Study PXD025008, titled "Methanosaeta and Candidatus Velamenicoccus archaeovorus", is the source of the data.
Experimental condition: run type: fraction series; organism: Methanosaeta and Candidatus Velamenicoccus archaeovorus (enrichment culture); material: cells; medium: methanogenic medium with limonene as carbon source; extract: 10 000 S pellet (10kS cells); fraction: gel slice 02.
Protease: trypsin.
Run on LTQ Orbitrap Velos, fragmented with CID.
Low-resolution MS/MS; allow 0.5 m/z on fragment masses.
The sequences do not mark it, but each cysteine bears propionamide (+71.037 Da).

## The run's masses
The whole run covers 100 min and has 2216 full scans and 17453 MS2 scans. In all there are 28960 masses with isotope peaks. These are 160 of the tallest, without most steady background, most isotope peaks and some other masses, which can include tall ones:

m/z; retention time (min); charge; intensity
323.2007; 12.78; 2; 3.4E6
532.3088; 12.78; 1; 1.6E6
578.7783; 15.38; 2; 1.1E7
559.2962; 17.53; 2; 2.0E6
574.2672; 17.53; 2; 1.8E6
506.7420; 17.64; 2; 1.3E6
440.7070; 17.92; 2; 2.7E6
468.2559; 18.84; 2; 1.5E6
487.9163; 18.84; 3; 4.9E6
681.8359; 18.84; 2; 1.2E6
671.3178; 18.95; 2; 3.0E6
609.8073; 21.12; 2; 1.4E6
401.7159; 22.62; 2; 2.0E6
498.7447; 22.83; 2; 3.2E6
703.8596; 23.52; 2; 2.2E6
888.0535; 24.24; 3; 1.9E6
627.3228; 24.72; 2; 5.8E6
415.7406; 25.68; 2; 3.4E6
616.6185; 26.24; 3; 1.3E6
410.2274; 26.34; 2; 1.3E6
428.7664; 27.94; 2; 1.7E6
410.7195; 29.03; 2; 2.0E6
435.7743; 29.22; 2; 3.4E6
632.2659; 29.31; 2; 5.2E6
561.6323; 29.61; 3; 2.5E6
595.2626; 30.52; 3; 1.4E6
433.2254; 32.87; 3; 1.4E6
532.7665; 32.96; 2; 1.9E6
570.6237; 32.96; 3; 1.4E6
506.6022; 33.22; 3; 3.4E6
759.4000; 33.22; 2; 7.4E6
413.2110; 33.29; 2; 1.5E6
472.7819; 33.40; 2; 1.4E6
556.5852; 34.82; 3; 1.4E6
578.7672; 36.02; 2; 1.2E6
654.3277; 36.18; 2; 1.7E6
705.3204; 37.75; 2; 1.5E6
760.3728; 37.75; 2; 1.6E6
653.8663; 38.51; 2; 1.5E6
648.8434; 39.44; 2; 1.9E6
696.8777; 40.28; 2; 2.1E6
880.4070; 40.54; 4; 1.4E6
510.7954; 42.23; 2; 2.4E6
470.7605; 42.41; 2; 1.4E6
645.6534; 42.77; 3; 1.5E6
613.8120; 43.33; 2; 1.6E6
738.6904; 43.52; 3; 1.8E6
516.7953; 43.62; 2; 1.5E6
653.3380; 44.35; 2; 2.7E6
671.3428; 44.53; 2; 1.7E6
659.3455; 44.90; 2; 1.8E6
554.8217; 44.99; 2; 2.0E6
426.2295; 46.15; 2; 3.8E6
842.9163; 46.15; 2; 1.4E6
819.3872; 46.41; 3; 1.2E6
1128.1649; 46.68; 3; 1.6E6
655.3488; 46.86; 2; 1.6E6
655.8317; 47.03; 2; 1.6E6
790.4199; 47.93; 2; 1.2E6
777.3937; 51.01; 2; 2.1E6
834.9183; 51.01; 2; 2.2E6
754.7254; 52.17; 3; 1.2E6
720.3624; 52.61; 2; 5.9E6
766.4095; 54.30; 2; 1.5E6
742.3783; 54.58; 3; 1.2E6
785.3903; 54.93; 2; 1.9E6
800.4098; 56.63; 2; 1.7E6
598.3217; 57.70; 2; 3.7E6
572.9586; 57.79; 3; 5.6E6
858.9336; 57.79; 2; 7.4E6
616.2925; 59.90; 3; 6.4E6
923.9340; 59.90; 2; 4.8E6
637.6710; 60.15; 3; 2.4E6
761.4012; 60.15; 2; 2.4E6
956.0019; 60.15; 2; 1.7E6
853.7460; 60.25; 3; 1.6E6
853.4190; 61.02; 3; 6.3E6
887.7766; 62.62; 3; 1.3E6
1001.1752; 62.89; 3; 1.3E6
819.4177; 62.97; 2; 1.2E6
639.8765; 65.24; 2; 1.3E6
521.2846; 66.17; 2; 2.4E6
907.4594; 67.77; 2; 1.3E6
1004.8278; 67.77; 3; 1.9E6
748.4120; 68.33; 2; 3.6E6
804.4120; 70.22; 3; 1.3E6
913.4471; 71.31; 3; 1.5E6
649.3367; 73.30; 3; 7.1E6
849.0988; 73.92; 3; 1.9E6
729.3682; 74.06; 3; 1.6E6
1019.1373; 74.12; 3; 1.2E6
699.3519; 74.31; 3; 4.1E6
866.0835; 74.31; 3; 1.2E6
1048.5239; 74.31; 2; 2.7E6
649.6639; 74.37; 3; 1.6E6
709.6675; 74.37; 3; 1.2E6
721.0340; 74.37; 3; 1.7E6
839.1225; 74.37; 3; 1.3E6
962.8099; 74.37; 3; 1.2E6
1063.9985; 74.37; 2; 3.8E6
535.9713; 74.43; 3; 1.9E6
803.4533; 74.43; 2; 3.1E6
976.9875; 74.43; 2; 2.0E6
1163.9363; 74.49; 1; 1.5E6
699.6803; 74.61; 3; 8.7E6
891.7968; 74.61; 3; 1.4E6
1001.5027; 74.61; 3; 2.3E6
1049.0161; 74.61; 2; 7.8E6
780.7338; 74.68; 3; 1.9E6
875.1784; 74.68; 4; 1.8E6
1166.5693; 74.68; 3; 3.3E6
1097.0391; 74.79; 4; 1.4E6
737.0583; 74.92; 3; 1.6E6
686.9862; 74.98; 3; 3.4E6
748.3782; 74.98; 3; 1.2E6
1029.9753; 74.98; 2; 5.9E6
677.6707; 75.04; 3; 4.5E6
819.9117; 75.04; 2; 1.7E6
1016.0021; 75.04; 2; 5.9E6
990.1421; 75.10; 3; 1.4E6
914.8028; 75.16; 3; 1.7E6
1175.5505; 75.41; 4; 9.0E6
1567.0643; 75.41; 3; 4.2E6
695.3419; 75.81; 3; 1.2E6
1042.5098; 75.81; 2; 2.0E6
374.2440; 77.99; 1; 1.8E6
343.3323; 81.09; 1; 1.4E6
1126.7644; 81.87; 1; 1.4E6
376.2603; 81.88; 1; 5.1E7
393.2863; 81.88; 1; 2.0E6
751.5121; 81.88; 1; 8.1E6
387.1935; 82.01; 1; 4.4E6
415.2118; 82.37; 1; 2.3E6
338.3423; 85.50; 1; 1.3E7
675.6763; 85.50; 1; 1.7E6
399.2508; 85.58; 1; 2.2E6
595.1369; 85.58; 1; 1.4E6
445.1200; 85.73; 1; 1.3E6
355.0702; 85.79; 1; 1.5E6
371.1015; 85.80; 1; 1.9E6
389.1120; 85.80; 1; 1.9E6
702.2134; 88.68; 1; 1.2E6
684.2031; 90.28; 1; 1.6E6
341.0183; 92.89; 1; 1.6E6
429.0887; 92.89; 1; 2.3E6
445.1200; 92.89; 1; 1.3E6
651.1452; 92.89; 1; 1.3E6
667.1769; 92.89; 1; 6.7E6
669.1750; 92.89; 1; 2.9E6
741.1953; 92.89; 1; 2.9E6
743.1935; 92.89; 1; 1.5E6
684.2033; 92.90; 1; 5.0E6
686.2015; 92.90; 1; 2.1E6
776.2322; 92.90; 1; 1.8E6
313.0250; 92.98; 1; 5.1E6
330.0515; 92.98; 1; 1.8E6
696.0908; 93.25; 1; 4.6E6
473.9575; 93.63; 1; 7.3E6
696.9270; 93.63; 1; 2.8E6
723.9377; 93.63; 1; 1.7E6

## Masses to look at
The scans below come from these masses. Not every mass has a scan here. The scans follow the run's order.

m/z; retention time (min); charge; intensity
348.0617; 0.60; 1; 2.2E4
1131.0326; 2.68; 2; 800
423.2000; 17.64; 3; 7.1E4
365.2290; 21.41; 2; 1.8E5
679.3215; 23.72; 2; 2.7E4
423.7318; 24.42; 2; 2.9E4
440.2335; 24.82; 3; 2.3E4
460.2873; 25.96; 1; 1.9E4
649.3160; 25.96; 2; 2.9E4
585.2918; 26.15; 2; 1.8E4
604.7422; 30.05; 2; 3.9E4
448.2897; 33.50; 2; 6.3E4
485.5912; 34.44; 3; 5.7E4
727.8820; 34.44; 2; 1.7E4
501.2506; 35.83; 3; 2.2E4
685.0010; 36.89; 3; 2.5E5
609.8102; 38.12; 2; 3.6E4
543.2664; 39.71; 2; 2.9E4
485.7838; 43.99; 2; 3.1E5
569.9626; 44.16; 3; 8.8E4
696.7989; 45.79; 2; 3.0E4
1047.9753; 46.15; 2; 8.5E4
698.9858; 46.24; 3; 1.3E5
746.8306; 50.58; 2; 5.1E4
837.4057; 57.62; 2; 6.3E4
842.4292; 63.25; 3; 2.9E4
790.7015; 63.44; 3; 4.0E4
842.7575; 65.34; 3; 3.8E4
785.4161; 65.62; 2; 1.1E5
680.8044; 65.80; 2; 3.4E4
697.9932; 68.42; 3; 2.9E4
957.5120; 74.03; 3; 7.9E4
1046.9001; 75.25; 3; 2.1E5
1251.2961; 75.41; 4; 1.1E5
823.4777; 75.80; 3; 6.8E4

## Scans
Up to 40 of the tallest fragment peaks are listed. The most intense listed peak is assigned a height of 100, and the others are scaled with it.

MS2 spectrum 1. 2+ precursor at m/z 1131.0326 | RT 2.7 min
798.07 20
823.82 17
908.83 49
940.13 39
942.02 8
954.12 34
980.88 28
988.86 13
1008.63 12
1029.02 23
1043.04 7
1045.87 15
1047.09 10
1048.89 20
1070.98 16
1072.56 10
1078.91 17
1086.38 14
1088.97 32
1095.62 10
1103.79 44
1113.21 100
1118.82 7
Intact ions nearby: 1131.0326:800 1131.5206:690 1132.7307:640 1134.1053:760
Suggested sequence: not identified

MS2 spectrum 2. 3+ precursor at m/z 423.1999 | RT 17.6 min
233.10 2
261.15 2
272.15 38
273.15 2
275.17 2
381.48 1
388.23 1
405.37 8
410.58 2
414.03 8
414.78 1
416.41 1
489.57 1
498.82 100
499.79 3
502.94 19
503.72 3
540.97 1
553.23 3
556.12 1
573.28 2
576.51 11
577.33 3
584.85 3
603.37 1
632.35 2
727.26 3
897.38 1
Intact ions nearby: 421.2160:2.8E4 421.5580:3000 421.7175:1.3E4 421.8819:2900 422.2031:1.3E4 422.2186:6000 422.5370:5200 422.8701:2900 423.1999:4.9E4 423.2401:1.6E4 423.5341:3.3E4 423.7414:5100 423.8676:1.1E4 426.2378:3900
Suggested sequence: VGICGEHGGDPR
Confidence: 90%
Ions assigned: 272.15 -> y2; 584.85 -> y11^2+; 498.82 -> b10^2+; 576.51 -> y11-17^2+

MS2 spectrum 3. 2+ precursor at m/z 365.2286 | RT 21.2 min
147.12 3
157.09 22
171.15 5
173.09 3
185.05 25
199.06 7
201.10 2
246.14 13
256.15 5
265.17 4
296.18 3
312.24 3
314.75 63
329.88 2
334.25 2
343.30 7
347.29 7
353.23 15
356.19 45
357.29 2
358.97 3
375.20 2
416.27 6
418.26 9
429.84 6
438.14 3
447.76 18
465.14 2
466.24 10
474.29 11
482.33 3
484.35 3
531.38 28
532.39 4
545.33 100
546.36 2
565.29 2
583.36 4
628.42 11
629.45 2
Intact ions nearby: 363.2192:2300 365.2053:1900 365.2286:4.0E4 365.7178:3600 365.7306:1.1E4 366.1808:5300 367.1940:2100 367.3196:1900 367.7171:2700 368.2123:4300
Suggested sequence: ALAVEVK
Confidence: 99%
Ions assigned: 147.12 -> y1; 246.14 -> y2; 375.20 -> y3; 474.29 -> y4; 545.33 -> y5; 185.05 -> b2; 256.15 -> b3; 484.35 -> b5; 583.36 -> b6; 466.24 -> b5-18; 565.29 -> b6-18; 157.09 -> a2; 356.19 -> parent-18^2+; 546.36 -> y5 isotope

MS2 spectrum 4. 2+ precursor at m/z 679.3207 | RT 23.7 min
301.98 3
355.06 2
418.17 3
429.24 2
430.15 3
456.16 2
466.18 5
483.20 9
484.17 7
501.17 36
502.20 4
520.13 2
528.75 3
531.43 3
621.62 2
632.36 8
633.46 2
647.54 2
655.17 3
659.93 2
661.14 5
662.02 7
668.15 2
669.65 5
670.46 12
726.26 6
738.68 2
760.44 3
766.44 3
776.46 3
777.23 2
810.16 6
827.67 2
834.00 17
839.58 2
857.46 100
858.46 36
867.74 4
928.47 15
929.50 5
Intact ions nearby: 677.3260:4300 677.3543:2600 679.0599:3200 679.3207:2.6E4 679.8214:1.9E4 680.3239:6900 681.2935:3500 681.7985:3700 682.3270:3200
Suggested sequence: DGEQAPGATLNER
Confidence: 99%
Ions assigned: 418.17 -> y3; 632.36 -> y5; 760.44 -> y7; 857.46 -> y8; 928.47 -> y9; 528.75 -> y10^2+; 301.98 -> b3; 430.15 -> b4; 501.17 -> b5; 655.17 -> b7; 726.26 -> b8; 483.20 -> b5-18; 670.46 -> parent-18^2+; 502.20 -> b5 isotope; 633.46 -> y5 isotope; 858.46 -> y8 isotope; 929.50 -> y9 isotope

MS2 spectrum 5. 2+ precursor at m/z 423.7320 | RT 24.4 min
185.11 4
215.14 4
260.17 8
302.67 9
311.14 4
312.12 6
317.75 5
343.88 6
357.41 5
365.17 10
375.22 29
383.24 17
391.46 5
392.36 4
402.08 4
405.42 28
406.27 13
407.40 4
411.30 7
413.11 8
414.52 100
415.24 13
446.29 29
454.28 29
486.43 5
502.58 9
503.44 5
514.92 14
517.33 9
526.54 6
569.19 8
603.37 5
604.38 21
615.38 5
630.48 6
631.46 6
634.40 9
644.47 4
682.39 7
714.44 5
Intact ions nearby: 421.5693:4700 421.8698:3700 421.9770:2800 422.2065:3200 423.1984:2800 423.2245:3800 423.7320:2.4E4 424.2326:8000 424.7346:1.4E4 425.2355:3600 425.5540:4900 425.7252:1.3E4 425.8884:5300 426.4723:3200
Suggested sequence: EISAADIK
Confidence: 95%
Ions assigned: 260.17 -> y2; 375.22 -> y3; 446.29 -> y4; 517.33 -> y5; 604.38 -> y6; 302.67 -> y6^2+; 312.12 -> b3-18; 383.24 -> b4-18; 454.28 -> b5-18; 569.19 -> b6-18; 682.39 -> b7-18; 215.14 -> a2; 414.52 -> parent-18^2+

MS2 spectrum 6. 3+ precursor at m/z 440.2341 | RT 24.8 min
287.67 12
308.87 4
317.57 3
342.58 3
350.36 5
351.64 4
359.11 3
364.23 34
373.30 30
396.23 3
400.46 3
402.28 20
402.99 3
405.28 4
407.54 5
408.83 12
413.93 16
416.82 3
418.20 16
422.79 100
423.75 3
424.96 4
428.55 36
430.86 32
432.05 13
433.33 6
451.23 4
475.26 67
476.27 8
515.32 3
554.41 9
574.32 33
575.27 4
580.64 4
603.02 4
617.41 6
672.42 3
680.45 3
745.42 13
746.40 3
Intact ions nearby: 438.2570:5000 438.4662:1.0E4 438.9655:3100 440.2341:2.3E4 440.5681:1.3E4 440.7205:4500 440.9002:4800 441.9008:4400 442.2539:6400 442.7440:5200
Suggested sequence: YRIPSQVGQDR
Confidence: 99%
Ions assigned: 418.20 -> y3; 475.26 -> y4; 574.32 -> y5; 287.67 -> y5^2+; 433.33 -> b3; 617.41 -> b5; 745.42 -> b6; 373.30 -> b6^2+; 422.79 -> b7^2+; 515.32 -> b9^2+; 364.23 -> b6-18^2+; 413.93 -> b7-18^2+; 405.28 -> a3; 476.27 -> y4 isotope; 575.27 -> y5 isotope; 746.40 -> b6 isotope

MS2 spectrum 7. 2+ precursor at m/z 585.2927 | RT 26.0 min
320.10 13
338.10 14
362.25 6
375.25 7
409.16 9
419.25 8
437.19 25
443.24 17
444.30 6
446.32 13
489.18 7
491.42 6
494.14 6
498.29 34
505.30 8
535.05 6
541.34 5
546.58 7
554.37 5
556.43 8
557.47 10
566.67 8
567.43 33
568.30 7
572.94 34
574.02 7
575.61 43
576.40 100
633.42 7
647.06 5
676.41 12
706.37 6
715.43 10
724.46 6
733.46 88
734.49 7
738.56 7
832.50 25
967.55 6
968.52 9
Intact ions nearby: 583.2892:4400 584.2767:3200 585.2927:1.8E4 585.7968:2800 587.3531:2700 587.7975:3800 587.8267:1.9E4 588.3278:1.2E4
Suggested sequence: SSYVGTEASLR
Confidence: 99%
Ions assigned: 375.25 -> y3; 446.32 -> y4; 676.41 -> y6; 733.46 -> y7; 832.50 -> y8; 498.29 -> y9^2+; 338.10 -> b3; 437.19 -> b4; 494.14 -> b5; 724.46 -> b7; 715.43 -> y7-18; 320.10 -> b3-18; 419.25 -> b4-18; 706.37 -> b7-18; 409.16 -> a4; 967.55 -> a10; 576.40 -> parent-18^2+; 734.49 -> y7 isotope

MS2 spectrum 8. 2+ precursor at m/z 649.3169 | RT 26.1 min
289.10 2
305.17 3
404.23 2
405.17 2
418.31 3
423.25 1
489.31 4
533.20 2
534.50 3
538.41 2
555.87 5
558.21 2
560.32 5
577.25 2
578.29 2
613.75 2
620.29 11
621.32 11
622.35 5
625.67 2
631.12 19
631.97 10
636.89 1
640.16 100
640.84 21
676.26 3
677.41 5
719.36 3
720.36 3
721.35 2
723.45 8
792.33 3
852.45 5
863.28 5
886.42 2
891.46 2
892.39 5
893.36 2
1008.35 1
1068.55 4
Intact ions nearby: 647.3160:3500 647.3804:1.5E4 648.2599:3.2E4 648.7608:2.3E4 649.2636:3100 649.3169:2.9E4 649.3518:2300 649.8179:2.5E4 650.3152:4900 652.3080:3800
Suggested sequence: QTSEEYAALSAK
Confidence: 99%
Ions assigned: 305.17 -> y3; 418.31 -> y4; 489.31 -> y5; 560.32 -> y6; 723.45 -> y7; 852.45 -> y8; 1068.55 -> y10; 558.21 -> b5-17; 720.36 -> b6-18; 792.33 -> b7-17; 863.28 -> b8-17; 640.16 -> parent-18^2+

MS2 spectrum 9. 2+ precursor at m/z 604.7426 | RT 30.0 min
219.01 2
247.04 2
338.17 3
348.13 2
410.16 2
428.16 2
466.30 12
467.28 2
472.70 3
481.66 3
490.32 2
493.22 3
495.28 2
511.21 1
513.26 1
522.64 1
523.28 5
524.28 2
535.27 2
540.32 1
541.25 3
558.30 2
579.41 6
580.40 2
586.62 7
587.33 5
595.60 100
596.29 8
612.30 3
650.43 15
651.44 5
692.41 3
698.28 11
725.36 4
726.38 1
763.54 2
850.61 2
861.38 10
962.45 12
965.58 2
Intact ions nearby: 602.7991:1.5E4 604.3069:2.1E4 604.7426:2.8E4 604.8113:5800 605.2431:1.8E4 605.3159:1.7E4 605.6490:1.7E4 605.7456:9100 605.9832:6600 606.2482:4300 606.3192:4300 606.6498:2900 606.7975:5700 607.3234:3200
Suggested sequence: DMTYYDDASK
Confidence: 90%
Ions assigned: 698.28 -> y6; 861.38 -> y7; 962.45 -> y8; 481.66 -> y8^2+; 493.22 -> b4-18; 595.60 -> parent-18^2+

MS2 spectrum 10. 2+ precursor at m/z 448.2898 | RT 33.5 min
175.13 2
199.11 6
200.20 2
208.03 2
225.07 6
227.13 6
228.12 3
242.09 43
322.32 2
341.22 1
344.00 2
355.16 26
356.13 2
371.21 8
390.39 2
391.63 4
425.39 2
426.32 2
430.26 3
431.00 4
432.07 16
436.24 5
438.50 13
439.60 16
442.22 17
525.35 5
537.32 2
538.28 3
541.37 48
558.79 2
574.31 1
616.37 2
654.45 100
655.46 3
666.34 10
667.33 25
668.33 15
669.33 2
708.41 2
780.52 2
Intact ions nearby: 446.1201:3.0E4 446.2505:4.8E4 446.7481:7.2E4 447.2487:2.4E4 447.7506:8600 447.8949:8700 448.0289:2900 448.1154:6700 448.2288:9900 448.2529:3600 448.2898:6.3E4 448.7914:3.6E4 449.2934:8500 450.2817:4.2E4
Suggested sequence: LQIVAPVR
Confidence: 99%
Ions assigned: 175.13 -> y1; 371.21 -> y3; 442.22 -> y4; 541.37 -> y5; 654.45 -> y6; 391.63 -> y7^2+; 242.09 -> b2; 355.16 -> b3; 525.35 -> b5; 225.07 -> b2-17; 436.24 -> b4-18; 426.32 -> a4; 356.13 -> b3 isotope; 655.46 -> y6 isotope

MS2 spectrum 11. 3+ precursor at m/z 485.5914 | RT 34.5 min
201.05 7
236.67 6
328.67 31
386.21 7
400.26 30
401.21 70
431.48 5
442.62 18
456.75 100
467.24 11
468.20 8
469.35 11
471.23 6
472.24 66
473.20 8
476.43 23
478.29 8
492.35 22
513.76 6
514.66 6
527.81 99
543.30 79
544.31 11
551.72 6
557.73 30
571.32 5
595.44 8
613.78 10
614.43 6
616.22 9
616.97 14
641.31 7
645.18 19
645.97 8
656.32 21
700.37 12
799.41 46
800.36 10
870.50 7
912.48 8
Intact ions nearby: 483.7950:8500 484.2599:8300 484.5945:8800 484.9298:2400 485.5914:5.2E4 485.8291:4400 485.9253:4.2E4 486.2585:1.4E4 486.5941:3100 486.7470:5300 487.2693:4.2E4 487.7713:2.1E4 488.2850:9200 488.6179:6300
Suggested sequence: DIDREAVLAAPER
Confidence: 99%
Ions assigned: 401.21 -> y3; 472.24 -> y4; 236.67 -> y4^2+; 543.30 -> y5; 656.32 -> y6; 328.67 -> y6^2+; 478.29 -> y9^2+; 613.78 -> y11^2+; 700.37 -> b6; 799.41 -> b7; 400.26 -> b7^2+; 912.48 -> b8; 456.75 -> b8^2+; 492.35 -> b9^2+; 527.81 -> b10^2+; 641.31 -> b12^2+; 469.35 -> y9-18^2+; 473.20 -> y4 isotope; 544.31 -> y5 isotope; 800.36 -> b7 isotope

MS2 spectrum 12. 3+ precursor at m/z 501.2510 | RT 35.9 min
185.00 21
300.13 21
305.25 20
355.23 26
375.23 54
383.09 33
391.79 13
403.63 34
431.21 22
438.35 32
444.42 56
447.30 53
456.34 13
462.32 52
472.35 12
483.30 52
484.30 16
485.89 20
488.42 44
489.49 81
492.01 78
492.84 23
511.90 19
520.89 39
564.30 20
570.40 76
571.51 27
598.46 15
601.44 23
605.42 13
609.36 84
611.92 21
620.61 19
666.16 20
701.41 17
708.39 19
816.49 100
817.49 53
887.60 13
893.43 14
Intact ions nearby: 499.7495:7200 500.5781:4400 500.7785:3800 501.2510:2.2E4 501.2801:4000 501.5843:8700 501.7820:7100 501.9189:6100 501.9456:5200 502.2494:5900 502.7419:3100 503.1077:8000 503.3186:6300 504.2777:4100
Suggested sequence: THPLDGSGQFSLSR
Confidence: 99%
Ions assigned: 375.23 -> y3; 462.32 -> y4; 609.36 -> y5; 305.25 -> y5^2+; 708.39 -> b7; 383.09 -> b8^2+; 893.43 -> b9; 447.30 -> b9^2+; 520.89 -> b10^2+; 431.21 -> b4-18; 438.35 -> b9-18^2+; 511.90 -> b10-18^2+; 611.92 -> b12-18^2+; 564.30 -> b5 or b11^2+

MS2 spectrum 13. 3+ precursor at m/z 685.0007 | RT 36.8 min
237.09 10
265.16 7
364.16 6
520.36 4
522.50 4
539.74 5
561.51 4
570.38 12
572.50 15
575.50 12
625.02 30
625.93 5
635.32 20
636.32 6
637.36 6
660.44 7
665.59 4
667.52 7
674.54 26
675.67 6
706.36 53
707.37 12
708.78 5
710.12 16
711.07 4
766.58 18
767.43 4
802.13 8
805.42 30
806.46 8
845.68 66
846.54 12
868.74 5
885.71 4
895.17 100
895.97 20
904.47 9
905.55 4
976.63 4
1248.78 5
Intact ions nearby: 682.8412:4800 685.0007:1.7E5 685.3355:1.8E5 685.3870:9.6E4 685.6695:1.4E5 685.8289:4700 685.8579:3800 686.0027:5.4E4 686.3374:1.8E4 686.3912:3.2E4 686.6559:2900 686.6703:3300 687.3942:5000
Suggested sequence: TYVSADKPICVVADDSGGGK
Confidence: 99%
Ions assigned: 520.36 -> y6; 635.32 -> y7; 706.36 -> y8; 805.42 -> y9; 904.47 -> y10; 539.74 -> y11^2+; 708.78 -> y14^2+; 766.58 -> y15^2+; 802.13 -> y16^2+; 845.68 -> y17^2+; 895.17 -> y18^2+; 976.63 -> y19^2+; 265.16 -> b2; 364.16 -> b3; 522.50 -> b5; 637.36 -> b6; 575.50 -> b10^2+; 1248.78 -> b11; 625.02 -> b11^2+; 674.54 -> b12^2+; 710.12 -> b13^2+; 868.74 -> b16^2+; 665.59 -> b12-18^2+; 237.09 -> a2; 636.32 -> y7 isotope; 707.37 -> y8 isotope; 806.46 -> y9 isotope; 905.55 -> y10 isotope

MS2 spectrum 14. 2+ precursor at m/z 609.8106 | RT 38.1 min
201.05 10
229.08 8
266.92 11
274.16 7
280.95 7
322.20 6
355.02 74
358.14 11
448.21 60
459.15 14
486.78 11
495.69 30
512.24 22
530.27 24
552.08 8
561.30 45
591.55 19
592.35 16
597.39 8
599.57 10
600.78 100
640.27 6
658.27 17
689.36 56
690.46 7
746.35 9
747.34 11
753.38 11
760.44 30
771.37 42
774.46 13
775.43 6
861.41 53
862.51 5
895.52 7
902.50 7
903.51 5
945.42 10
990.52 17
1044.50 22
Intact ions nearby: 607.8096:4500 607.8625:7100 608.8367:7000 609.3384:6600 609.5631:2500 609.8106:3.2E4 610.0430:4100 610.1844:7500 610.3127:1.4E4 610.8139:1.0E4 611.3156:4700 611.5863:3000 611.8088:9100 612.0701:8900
Suggested sequence: DLETAQICVR
Confidence: 99%
Ions assigned: 274.16 -> y2; 448.21 -> y3; 561.30 -> y4; 689.36 -> y5; 760.44 -> y6; 861.41 -> y7; 990.52 -> y8; 495.69 -> y8^2+; 229.08 -> b2; 358.14 -> b3; 459.15 -> b4; 530.27 -> b5; 658.27 -> b6; 771.37 -> b7; 945.42 -> b8; 1044.50 -> b9; 486.78 -> y8-18^2+; 512.24 -> b5-18; 640.27 -> b6-18; 753.38 -> b7-18; 201.05 -> a2; 600.78 -> parent-18^2+; 690.46 -> y5 isotope; 862.51 -> y7 isotope

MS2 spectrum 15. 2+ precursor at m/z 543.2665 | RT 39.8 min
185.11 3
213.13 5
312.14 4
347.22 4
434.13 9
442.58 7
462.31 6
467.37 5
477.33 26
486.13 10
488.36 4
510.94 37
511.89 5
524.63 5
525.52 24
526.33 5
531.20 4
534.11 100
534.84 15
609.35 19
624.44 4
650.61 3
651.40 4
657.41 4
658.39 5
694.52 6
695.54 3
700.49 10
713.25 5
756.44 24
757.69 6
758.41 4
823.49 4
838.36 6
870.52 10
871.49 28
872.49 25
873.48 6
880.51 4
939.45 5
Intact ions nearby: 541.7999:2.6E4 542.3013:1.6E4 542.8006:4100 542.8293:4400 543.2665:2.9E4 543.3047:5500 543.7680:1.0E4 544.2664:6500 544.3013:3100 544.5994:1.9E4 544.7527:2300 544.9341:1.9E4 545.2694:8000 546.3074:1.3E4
Suggested sequence: GGSQFFDVTK
Confidence: 99%
Ions assigned: 347.22 -> y3; 462.31 -> y4; 609.35 -> y5; 756.44 -> y6; 486.13 -> y8^2+; 477.33 -> b5; 624.44 -> b6; 838.36 -> b8; 939.45 -> b9; 185.11 -> b3-17; 312.14 -> b4-18; 534.11 -> parent-18^2+

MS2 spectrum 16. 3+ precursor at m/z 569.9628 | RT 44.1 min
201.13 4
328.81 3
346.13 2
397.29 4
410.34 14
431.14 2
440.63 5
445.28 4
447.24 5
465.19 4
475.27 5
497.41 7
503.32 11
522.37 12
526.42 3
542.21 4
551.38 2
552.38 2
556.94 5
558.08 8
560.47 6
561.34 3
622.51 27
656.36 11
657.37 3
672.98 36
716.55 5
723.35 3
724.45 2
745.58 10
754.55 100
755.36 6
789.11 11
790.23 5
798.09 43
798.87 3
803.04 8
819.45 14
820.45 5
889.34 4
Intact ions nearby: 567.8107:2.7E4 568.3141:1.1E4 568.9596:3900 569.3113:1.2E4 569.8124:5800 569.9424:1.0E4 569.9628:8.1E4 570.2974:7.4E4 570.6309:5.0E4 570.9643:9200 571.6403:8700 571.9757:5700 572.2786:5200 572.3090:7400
Suggested sequence: ISYTLSYSHPVLGDR
Confidence: 99%
Ions assigned: 656.36 -> y6; 397.29 -> y7^2+; 522.37 -> y9^2+; 622.51 -> y11^2+; 672.98 -> y12^2+; 754.55 -> y13^2+; 503.32 -> y13^3+; 798.09 -> y14^2+; 201.13 -> b2; 465.19 -> b4; 745.58 -> y13-18^2+; 789.11 -> y14-18^2+; 346.13 -> b3-18; 447.24 -> b4-18; 657.37 -> y6 isotope

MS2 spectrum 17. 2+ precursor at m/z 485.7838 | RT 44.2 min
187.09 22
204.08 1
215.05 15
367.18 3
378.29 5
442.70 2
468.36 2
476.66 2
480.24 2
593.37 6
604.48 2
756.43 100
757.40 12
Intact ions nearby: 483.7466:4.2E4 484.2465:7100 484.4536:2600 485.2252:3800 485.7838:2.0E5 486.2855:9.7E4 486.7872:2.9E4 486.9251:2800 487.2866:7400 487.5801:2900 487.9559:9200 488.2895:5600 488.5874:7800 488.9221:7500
Suggested sequence: TIYILYGK
Confidence: 99%
Ions assigned: 204.08 -> y2; 367.18 -> y3; 593.37 -> y5; 756.43 -> y6; 215.05 -> b2; 378.29 -> b3; 187.09 -> a2 or y2-17; 757.40 -> y6 isotope

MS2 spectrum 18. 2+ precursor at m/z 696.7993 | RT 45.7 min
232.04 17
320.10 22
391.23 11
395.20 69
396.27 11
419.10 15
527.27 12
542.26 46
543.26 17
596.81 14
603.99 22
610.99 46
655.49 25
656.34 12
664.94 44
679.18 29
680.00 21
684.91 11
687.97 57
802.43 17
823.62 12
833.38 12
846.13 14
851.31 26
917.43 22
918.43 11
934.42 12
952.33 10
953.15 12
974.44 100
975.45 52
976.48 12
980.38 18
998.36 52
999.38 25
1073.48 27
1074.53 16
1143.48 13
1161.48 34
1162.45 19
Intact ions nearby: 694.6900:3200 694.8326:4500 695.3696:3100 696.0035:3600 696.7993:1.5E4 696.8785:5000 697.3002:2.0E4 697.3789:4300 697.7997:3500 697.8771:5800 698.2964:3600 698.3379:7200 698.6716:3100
Suggested sequence: GDM[Oxidation]VGDM[Oxidation]LFYGR
Confidence: 99%
Ions assigned: 232.04 -> y2; 395.20 -> y3; 542.26 -> y4; 655.49 -> y5; 802.43 -> y6; 917.43 -> y7; 974.44 -> y8; 1073.48 -> y9; 610.99 -> y10^2+; 320.10 -> b3; 419.10 -> b4; 851.31 -> b8; 998.36 -> b9; 1161.48 -> b10; 833.38 -> b8-18; 980.38 -> b9-18; 1143.48 -> b10-18; 391.23 -> a4; 687.97 -> parent-18^2+; 396.27 -> y3 isotope; 543.26 -> y4 isotope; 656.34 -> y5 isotope; 918.43 -> y7 isotope; 975.45 -> y8 isotope; 999.38 -> b9 isotope; 1074.53 -> y9 isotope; 1162.45 -> b10 isotope

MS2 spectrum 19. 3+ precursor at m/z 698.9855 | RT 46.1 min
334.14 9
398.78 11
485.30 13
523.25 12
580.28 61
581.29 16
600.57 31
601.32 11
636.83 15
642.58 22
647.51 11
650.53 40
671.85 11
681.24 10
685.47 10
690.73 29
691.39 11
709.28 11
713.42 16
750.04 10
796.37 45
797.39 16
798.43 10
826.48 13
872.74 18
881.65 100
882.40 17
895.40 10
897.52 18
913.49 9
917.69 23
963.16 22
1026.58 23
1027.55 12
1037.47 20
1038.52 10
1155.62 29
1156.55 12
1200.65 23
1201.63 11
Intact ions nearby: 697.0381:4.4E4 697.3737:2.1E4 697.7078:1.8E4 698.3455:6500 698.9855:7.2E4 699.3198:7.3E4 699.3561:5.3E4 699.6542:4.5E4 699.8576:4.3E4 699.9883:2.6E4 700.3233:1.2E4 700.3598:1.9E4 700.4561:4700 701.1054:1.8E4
Suggested sequence: AVYPGTGDYIYVSEGNM[Oxidation]SR
Confidence: 90%
Ions assigned: 523.25 -> y4; 580.28 -> y5; 709.28 -> y6; 796.37 -> y7; 398.78 -> y7^2+; 895.40 -> y8; 881.65 -> y16^2+; 963.16 -> y17^2+; 334.14 -> b3; 1037.47 -> b10; 1200.65 -> b11; 600.57 -> b11^2+; 650.53 -> b12^2+; 917.69 -> b17^2+; 691.39 -> y6-18; 581.29 -> y5 isotope; 797.39 -> y7 isotope; 1038.52 -> b10 isotope; 1201.63 -> b11 isotope

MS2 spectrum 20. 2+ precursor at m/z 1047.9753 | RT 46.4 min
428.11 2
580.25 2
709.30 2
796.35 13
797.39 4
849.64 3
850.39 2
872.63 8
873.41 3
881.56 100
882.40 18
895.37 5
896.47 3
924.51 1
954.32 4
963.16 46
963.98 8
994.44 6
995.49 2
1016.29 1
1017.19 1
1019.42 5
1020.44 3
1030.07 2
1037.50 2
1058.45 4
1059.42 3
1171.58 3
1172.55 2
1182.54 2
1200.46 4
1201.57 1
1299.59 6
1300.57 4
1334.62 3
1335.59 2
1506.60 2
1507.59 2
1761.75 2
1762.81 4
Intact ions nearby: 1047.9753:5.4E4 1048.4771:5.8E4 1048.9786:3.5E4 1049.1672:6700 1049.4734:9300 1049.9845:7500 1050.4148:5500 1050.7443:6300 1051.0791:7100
The same neutral mass as scan 19, at another charge and at about the same time. Shared peaks include that scan's b10, b11, y5, y6, y7, y8, y16^2+ and y17^2+.
Suggested sequence: AVYPGTGDYIYVSEGNM[Oxidation]SR
Confidence: 99%
Ions assigned: 580.25 -> y5; 709.30 -> y6; 796.35 -> y7; 895.37 -> y8; 1058.45 -> y9; 1171.58 -> y10; 1334.62 -> y11; 1506.60 -> y13; 1761.75 -> y16; 881.56 -> y16^2+; 963.16 -> y17^2+; 1037.50 -> b10; 1200.46 -> b11; 1299.59 -> b12; 872.63 -> y16-18^2+; 1019.42 -> b10-18; 1182.54 -> b11-18; 797.39 -> y7 isotope; 1020.44 -> b10-18 isotope; 1059.42 -> y9 isotope; 1201.57 -> b11 isotope; 1300.57 -> b12 isotope; 1335.59 -> y11 isotope; 1507.59 -> y13 isotope

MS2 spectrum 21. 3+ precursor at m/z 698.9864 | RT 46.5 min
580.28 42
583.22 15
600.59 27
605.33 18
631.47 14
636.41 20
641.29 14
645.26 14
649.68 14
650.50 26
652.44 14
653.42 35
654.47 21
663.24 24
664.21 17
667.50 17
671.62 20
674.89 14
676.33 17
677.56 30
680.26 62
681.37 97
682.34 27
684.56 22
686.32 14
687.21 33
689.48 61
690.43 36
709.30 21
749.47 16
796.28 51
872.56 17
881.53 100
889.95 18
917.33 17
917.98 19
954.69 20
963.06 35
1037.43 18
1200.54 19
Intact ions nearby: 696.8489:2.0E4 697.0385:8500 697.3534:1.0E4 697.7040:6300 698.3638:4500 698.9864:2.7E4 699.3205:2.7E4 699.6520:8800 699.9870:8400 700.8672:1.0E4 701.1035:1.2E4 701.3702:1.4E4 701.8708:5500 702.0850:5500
The same neutral mass as scan 20, in a different charge state and at about the same time. Recurring here: scan 20's b10, b11, y5, y6, y7, y16^2+ and y17^2+.
Suggested sequence: AVYPGTGDYIYVSEGNM[Oxidation]SR
Confidence: 90%
Ions assigned: 580.28 -> y5; 709.30 -> y6; 796.28 -> y7; 881.53 -> y16^2+; 963.06 -> y17^2+; 1037.43 -> b10; 1200.54 -> b11; 650.50 -> b12^2+; 917.33 -> b17^2+; 872.56 -> y16-18^2+; 641.29 -> b12-18^2+; 749.47 -> b14-18^2+

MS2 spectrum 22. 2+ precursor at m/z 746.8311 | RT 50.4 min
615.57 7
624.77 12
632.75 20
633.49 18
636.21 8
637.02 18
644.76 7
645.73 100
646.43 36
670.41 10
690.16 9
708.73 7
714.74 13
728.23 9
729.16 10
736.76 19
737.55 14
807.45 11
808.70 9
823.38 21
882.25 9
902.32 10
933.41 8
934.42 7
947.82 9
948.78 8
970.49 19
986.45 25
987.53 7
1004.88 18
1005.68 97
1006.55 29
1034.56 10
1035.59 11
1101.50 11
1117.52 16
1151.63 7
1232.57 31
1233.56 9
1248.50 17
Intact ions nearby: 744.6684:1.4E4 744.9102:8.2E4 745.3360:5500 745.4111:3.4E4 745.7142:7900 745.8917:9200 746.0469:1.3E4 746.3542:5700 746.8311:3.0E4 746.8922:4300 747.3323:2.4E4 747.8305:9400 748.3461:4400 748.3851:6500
Suggested sequence: LMMMYSDVVM[Oxidation]EK
Confidence: 90%
Competing matches: LMMM[Oxidation]YSDVVMEK, 5%
Ions assigned (top candidate): 823.38 -> y7; 986.45 -> y8; 1117.52 -> y9; 1248.50 -> y10; 624.77 -> y10^2+; 670.41 -> b5; 987.53 -> y8 isotope

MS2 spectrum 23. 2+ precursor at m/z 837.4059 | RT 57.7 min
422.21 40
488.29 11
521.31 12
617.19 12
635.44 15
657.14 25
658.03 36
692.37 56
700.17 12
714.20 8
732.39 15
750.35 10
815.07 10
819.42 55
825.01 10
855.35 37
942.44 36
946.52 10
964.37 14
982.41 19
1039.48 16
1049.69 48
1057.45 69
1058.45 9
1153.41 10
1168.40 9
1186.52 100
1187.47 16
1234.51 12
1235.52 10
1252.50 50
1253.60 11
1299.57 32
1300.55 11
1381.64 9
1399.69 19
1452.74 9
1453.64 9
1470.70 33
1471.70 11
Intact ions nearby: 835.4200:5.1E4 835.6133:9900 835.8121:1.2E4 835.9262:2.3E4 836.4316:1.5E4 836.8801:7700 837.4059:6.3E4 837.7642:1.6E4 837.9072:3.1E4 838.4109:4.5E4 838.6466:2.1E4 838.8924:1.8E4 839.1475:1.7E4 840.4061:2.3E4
Suggested sequence: SSSLLEDSYGNVFAGK
Confidence: 99%
Ions assigned: 422.21 -> y4; 521.31 -> y5; 635.44 -> y6; 692.37 -> y7; 855.35 -> y8; 942.44 -> y9; 1057.45 -> y10; 1186.52 -> y11; 1299.57 -> y12; 750.35 -> y14^2+; 488.29 -> b5; 617.19 -> b6; 732.39 -> b7; 819.42 -> b8; 982.41 -> b9; 1039.48 -> b10; 1153.41 -> b11; 1252.50 -> b12; 1399.69 -> b13; 1470.70 -> b14; 714.20 -> b7-18; 964.37 -> b9-18; 1234.51 -> b12-18; 1381.64 -> b13-18; 1452.74 -> b14-18; 1453.64 -> b14-17; 1058.45 -> y10 isotope; 1187.47 -> y11 isotope; 1253.60 -> b12 isotope; 1300.55 -> y12 isotope; 1471.70 -> b14 isotope

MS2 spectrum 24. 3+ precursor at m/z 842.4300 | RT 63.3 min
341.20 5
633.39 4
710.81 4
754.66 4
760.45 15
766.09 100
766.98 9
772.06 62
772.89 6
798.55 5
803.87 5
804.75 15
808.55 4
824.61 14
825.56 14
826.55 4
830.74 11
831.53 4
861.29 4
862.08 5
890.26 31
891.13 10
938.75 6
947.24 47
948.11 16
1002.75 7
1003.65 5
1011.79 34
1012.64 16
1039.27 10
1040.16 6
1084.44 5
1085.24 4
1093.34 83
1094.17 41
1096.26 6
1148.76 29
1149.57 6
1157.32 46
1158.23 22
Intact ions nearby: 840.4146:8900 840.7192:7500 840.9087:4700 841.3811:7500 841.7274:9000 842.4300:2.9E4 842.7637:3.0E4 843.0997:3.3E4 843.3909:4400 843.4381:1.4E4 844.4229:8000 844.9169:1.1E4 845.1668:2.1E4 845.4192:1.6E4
Suggested sequence: LVQYENGDWQMLVDSKPYVIK
Confidence: 99%
Ions assigned: 710.81 -> y12^2+; 803.87 -> y13^2+; 947.24 -> y16^2+; 1011.79 -> y17^2+; 1093.34 -> y18^2+; 1157.32 -> y19^2+; 772.06 -> y19^3+; 804.75 -> y20^3+; 341.20 -> b3; 633.39 -> b5; 890.26 -> y15^2+ or b15^2+

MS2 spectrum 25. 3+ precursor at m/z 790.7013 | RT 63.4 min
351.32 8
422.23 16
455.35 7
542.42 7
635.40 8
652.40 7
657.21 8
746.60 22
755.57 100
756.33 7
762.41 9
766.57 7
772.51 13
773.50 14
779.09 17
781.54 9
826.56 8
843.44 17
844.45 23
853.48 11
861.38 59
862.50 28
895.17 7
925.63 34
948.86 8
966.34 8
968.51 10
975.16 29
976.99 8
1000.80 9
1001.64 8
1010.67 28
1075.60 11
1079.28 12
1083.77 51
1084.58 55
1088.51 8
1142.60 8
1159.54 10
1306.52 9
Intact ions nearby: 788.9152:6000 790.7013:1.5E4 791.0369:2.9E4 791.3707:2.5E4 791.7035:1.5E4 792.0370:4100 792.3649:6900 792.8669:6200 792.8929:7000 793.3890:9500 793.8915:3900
Suggested sequence: FTAGNGVDVPDTLDDSNMVAFGK
Confidence: 90%
Ions assigned: 351.32 -> y3; 422.23 -> y4; 652.40 -> y6; 766.57 -> y7; 853.48 -> y8; 968.51 -> y9; 542.42 -> y10^2+; 755.57 -> y14^2+; 762.41 -> b8; 861.38 -> b9; 925.63 -> b18^2+; 975.16 -> b19^2+; 1010.67 -> b20^2+; 746.60 -> y14-18^2+; 843.44 -> b9-18; 844.45 -> b9-17; 635.40 -> y6-17 or b13-18^2+; 1083.77 -> b21^2+ or y10

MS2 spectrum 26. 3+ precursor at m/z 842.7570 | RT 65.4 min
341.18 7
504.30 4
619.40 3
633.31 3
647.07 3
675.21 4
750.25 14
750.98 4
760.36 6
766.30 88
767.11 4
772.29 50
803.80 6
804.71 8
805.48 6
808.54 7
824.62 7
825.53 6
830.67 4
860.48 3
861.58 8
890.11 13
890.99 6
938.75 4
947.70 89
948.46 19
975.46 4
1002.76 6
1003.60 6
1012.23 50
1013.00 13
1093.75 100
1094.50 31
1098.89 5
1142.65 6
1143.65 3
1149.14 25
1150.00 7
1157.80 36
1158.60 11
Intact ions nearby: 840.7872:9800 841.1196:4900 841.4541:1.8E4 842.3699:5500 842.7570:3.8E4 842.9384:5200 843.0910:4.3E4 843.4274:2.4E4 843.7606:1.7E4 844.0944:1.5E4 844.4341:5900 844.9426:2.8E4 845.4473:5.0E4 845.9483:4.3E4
Relative to scan 24, the neutral mass is about 0.98 Da heavier. The peaks in common include scan 24's b3, b5, y16^2+, y17^2+, y18^2+, y19^2+ and y19^3+.
Suggested sequence: LVQYEN[Deamidated]GDWQMLVDSKPYVIK
Confidence: 98%
Ions assigned: 619.40 -> y5; 647.07 -> y11^2+; 861.58 -> y14^2+; 890.11 -> y15^2+; 947.70 -> y16^2+; 1012.23 -> y17^2+; 1093.75 -> y18^2+; 1157.80 -> y19^2+; 772.29 -> y19^3+; 341.18 -> b3; 633.31 -> b5

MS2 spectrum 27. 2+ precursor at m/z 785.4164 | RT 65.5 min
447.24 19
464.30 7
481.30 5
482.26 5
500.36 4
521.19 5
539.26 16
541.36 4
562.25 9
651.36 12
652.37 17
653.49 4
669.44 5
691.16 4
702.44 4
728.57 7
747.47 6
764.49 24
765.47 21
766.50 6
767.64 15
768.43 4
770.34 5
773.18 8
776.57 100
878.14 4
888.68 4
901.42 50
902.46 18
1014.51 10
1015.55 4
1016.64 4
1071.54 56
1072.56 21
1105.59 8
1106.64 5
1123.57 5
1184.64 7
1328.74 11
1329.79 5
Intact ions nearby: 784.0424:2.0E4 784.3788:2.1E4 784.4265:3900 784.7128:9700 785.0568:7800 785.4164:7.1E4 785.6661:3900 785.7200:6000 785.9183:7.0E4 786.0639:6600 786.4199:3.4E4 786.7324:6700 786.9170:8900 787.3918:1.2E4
Suggested sequence: QLGSIGLLPEDWGGK
Confidence: 99%
Ions assigned: 447.24 -> y4; 562.25 -> y5; 691.16 -> y6; 901.42 -> y8; 1014.51 -> y9; 1071.54 -> y10; 1184.64 -> y11; 1328.74 -> y13; 669.44 -> b7; 1123.57 -> b11; 770.34 -> y7-18; 481.30 -> b5-18; 539.26 -> b6-17; 651.36 -> b7-18; 652.37 -> b7-17; 764.49 -> b8-18; 1105.59 -> b11-18; 776.57 -> parent-18^2+; 653.49 -> b7-17 isotope; 902.46 -> y8 isotope; 1015.55 -> y9 isotope; 1072.56 -> y10 isotope; 1329.79 -> y13 isotope

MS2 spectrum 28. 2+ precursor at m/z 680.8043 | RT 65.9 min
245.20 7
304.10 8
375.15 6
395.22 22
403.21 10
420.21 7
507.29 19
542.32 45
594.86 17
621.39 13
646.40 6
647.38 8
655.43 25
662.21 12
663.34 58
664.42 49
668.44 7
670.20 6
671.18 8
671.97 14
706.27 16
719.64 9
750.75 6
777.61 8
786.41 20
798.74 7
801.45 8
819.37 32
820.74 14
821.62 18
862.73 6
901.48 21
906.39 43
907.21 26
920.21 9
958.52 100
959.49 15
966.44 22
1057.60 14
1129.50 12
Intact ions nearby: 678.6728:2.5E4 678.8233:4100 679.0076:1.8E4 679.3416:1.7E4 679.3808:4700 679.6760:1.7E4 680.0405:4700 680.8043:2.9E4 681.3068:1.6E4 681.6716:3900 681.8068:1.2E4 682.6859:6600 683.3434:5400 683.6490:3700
Compared with scan 18, the neutral mass is about 31.99 Da lighter. Shared peaks include that scan's y3, y4 and y5. Shifted by that mass, divided by the ion's charge: that scan's b8 to 819.37, b9 to 966.44, b10 to 1129.50, y10^2+ to 594.86.
Suggested sequence: GDMVGDMLFYGR
Confidence: 99%
Ions assigned: 395.22 -> y3; 542.32 -> y4; 655.43 -> y5; 786.41 -> y6; 901.48 -> y7; 958.52 -> y8; 1057.60 -> y9; 594.86 -> y10^2+; 304.10 -> b3; 403.21 -> b4; 706.27 -> b7; 819.37 -> b8; 966.44 -> b9; 1129.50 -> b10; 801.45 -> b8-18; 375.15 -> a4; 671.97 -> parent-18^2+; 959.49 -> y8 isotope

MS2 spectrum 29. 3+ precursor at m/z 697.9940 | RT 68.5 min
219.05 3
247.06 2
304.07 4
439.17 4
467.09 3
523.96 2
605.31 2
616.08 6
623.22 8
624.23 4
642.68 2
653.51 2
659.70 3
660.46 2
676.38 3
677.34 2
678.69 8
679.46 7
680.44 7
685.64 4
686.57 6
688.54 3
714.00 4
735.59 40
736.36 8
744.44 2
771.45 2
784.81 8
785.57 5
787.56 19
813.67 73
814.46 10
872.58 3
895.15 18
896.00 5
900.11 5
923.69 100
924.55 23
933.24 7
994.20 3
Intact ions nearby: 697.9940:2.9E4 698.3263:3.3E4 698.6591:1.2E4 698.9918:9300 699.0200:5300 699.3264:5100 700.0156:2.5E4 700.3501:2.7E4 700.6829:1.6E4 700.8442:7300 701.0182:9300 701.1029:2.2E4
Suggested sequence: DMGYGVIEEDLVSASDHVR
Confidence: 90%
Ions assigned: 771.45 -> y7; 678.69 -> y12^2+; 735.59 -> y13^2+; 784.81 -> y14^2+; 813.67 -> y15^2+; 895.15 -> y16^2+; 923.69 -> y17^2+; 247.06 -> b2; 304.07 -> b3; 467.09 -> b4; 623.22 -> b6; 219.05 -> a2; 624.23 -> b6 isotope

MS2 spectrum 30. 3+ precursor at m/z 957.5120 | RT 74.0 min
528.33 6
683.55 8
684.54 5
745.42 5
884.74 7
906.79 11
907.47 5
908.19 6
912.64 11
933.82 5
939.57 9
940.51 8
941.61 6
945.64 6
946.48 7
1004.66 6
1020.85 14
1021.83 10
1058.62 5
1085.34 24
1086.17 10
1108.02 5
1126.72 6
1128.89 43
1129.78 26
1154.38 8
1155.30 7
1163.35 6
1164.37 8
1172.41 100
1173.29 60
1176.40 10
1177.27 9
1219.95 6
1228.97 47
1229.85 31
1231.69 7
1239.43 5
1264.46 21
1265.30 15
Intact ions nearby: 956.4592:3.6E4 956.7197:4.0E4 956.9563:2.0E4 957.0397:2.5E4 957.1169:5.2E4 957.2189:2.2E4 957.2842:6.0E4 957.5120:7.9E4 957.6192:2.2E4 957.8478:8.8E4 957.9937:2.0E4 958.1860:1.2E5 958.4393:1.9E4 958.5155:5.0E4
Suggested sequence: AGGSAALSSENIQEAAVLFLAENKPALAK
Confidence: 90%
Ions assigned: 906.79 -> y17^2+; 1020.85 -> y19^2+; 1085.34 -> y20^2+; 1128.89 -> y21^2+; 1172.41 -> y22^2+; 1228.97 -> y23^2+; 1264.46 -> y24^2+; 528.33 -> b7; 1058.62 -> b12

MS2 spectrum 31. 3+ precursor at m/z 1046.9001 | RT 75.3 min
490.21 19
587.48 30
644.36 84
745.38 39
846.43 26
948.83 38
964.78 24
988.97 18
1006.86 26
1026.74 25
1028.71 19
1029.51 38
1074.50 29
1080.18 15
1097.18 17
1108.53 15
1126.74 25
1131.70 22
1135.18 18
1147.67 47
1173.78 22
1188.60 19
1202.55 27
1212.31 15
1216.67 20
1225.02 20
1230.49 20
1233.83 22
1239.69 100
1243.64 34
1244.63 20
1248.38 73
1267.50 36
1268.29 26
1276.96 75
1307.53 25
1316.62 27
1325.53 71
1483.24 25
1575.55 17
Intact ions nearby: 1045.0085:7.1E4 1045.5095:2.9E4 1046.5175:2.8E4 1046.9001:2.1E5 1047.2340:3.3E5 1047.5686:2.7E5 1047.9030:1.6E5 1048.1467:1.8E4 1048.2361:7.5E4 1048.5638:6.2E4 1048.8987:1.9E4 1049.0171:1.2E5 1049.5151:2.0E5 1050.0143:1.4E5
Suggested sequence: NVYIPTSLGANIPLAQLADIEVTTGPAMIR
Confidence: 90%
Ions assigned: 644.36 -> y6; 745.38 -> y7; 846.43 -> y8; 1074.50 -> y10; 948.83 -> y18^2+; 1243.64 -> b12; 1248.38 -> b24^2+; 1483.24 -> b29^2+; 1173.78 -> y23-18^2+; 1188.60 -> b23-18^2+; 490.21 -> y4 or b4; 587.48 -> y5 or b5; 1276.96 -> y25^2+ or b25^2+; 1325.53 -> y26^2+ or b26^2+; 1244.63 -> b12 isotope

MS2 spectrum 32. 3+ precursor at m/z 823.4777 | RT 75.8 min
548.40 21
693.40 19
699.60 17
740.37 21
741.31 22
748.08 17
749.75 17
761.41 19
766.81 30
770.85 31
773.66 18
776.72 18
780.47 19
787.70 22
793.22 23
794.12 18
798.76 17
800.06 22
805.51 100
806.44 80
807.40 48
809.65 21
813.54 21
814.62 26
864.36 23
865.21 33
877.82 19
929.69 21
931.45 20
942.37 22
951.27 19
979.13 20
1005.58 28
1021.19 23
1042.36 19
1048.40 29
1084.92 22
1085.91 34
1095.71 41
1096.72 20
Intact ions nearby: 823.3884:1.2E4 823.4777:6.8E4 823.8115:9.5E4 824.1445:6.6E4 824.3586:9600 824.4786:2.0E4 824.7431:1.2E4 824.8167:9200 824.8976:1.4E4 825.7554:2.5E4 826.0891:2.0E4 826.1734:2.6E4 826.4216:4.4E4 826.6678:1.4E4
Suggested sequence: LIDIGVEPYLLM[Oxidation]PSLVLIVAQR
Confidence: 90%
Ions assigned: 699.60 -> y6; 1095.71 -> y10; 865.21 -> y15^2+; 929.69 -> y16^2+; 979.13 -> y17^2+; 740.37 -> b7; 942.37 -> b17^2+; 1048.40 -> b19^2+; 780.47 -> y7-18; 1096.72 -> y10 isotope

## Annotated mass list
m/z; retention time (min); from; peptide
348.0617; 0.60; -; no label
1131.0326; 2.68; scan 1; no label
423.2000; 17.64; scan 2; VGICGEHGGDPR
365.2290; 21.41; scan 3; ALAVEVK
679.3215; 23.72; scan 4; DGEQAPGATLNER
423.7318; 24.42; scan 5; EISAADIK
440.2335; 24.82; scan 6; YRIPSQVGQDR
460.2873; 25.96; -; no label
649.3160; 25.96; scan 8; QTSEEYAALSAK
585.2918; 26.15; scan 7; SSYVGTEASLR
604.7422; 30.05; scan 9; DMTYYDDASK
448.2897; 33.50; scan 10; LQIVAPVR
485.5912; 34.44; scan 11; DIDREAVLAAPER
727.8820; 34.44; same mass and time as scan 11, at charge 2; DIDREAVLAAPER
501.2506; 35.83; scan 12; THPLDGSGQFSLSR
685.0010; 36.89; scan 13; TYVSADKPICVVADDSGGGK
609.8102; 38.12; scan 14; DLETAQICVR
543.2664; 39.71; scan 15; GGSQFFDVTK
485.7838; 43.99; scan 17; TIYILYGK
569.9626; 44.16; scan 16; ISYTLSYSHPVLGDR
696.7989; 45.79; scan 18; GDM[Oxidation]VGDM[Oxidation]LFYGR
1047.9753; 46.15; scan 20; AVYPGTGDYIYVSEGNM[Oxidation]SR
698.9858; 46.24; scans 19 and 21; AVYPGTGDYIYVSEGNM[Oxidation]SR
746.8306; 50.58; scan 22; LMMMYSDVVM[Oxidation]EK (site uncertain)
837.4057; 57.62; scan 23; SSSLLEDSYGNVFAGK
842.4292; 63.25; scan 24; LVQYENGDWQMLVDSKPYVIK
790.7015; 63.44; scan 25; FTAGNGVDVPDTLDDSNMVAFGK
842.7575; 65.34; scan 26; LVQYEN[Deamidated]GDWQMLVDSKPYVIK
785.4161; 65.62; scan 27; QLGSIGLLPEDWGGK
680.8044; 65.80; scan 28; GDMVGDMLFYGR
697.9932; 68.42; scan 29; DMGYGVIEEDLVSASDHVR
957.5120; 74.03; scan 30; AGGSAALSSENIQEAAVLFLAENKPALAK
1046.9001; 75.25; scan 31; NVYIPTSLGANIPLAQLADIEVTTGPAMIR
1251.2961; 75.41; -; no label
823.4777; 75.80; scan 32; LIDIGVEPYLLM[Oxidation]PSLVLIVAQR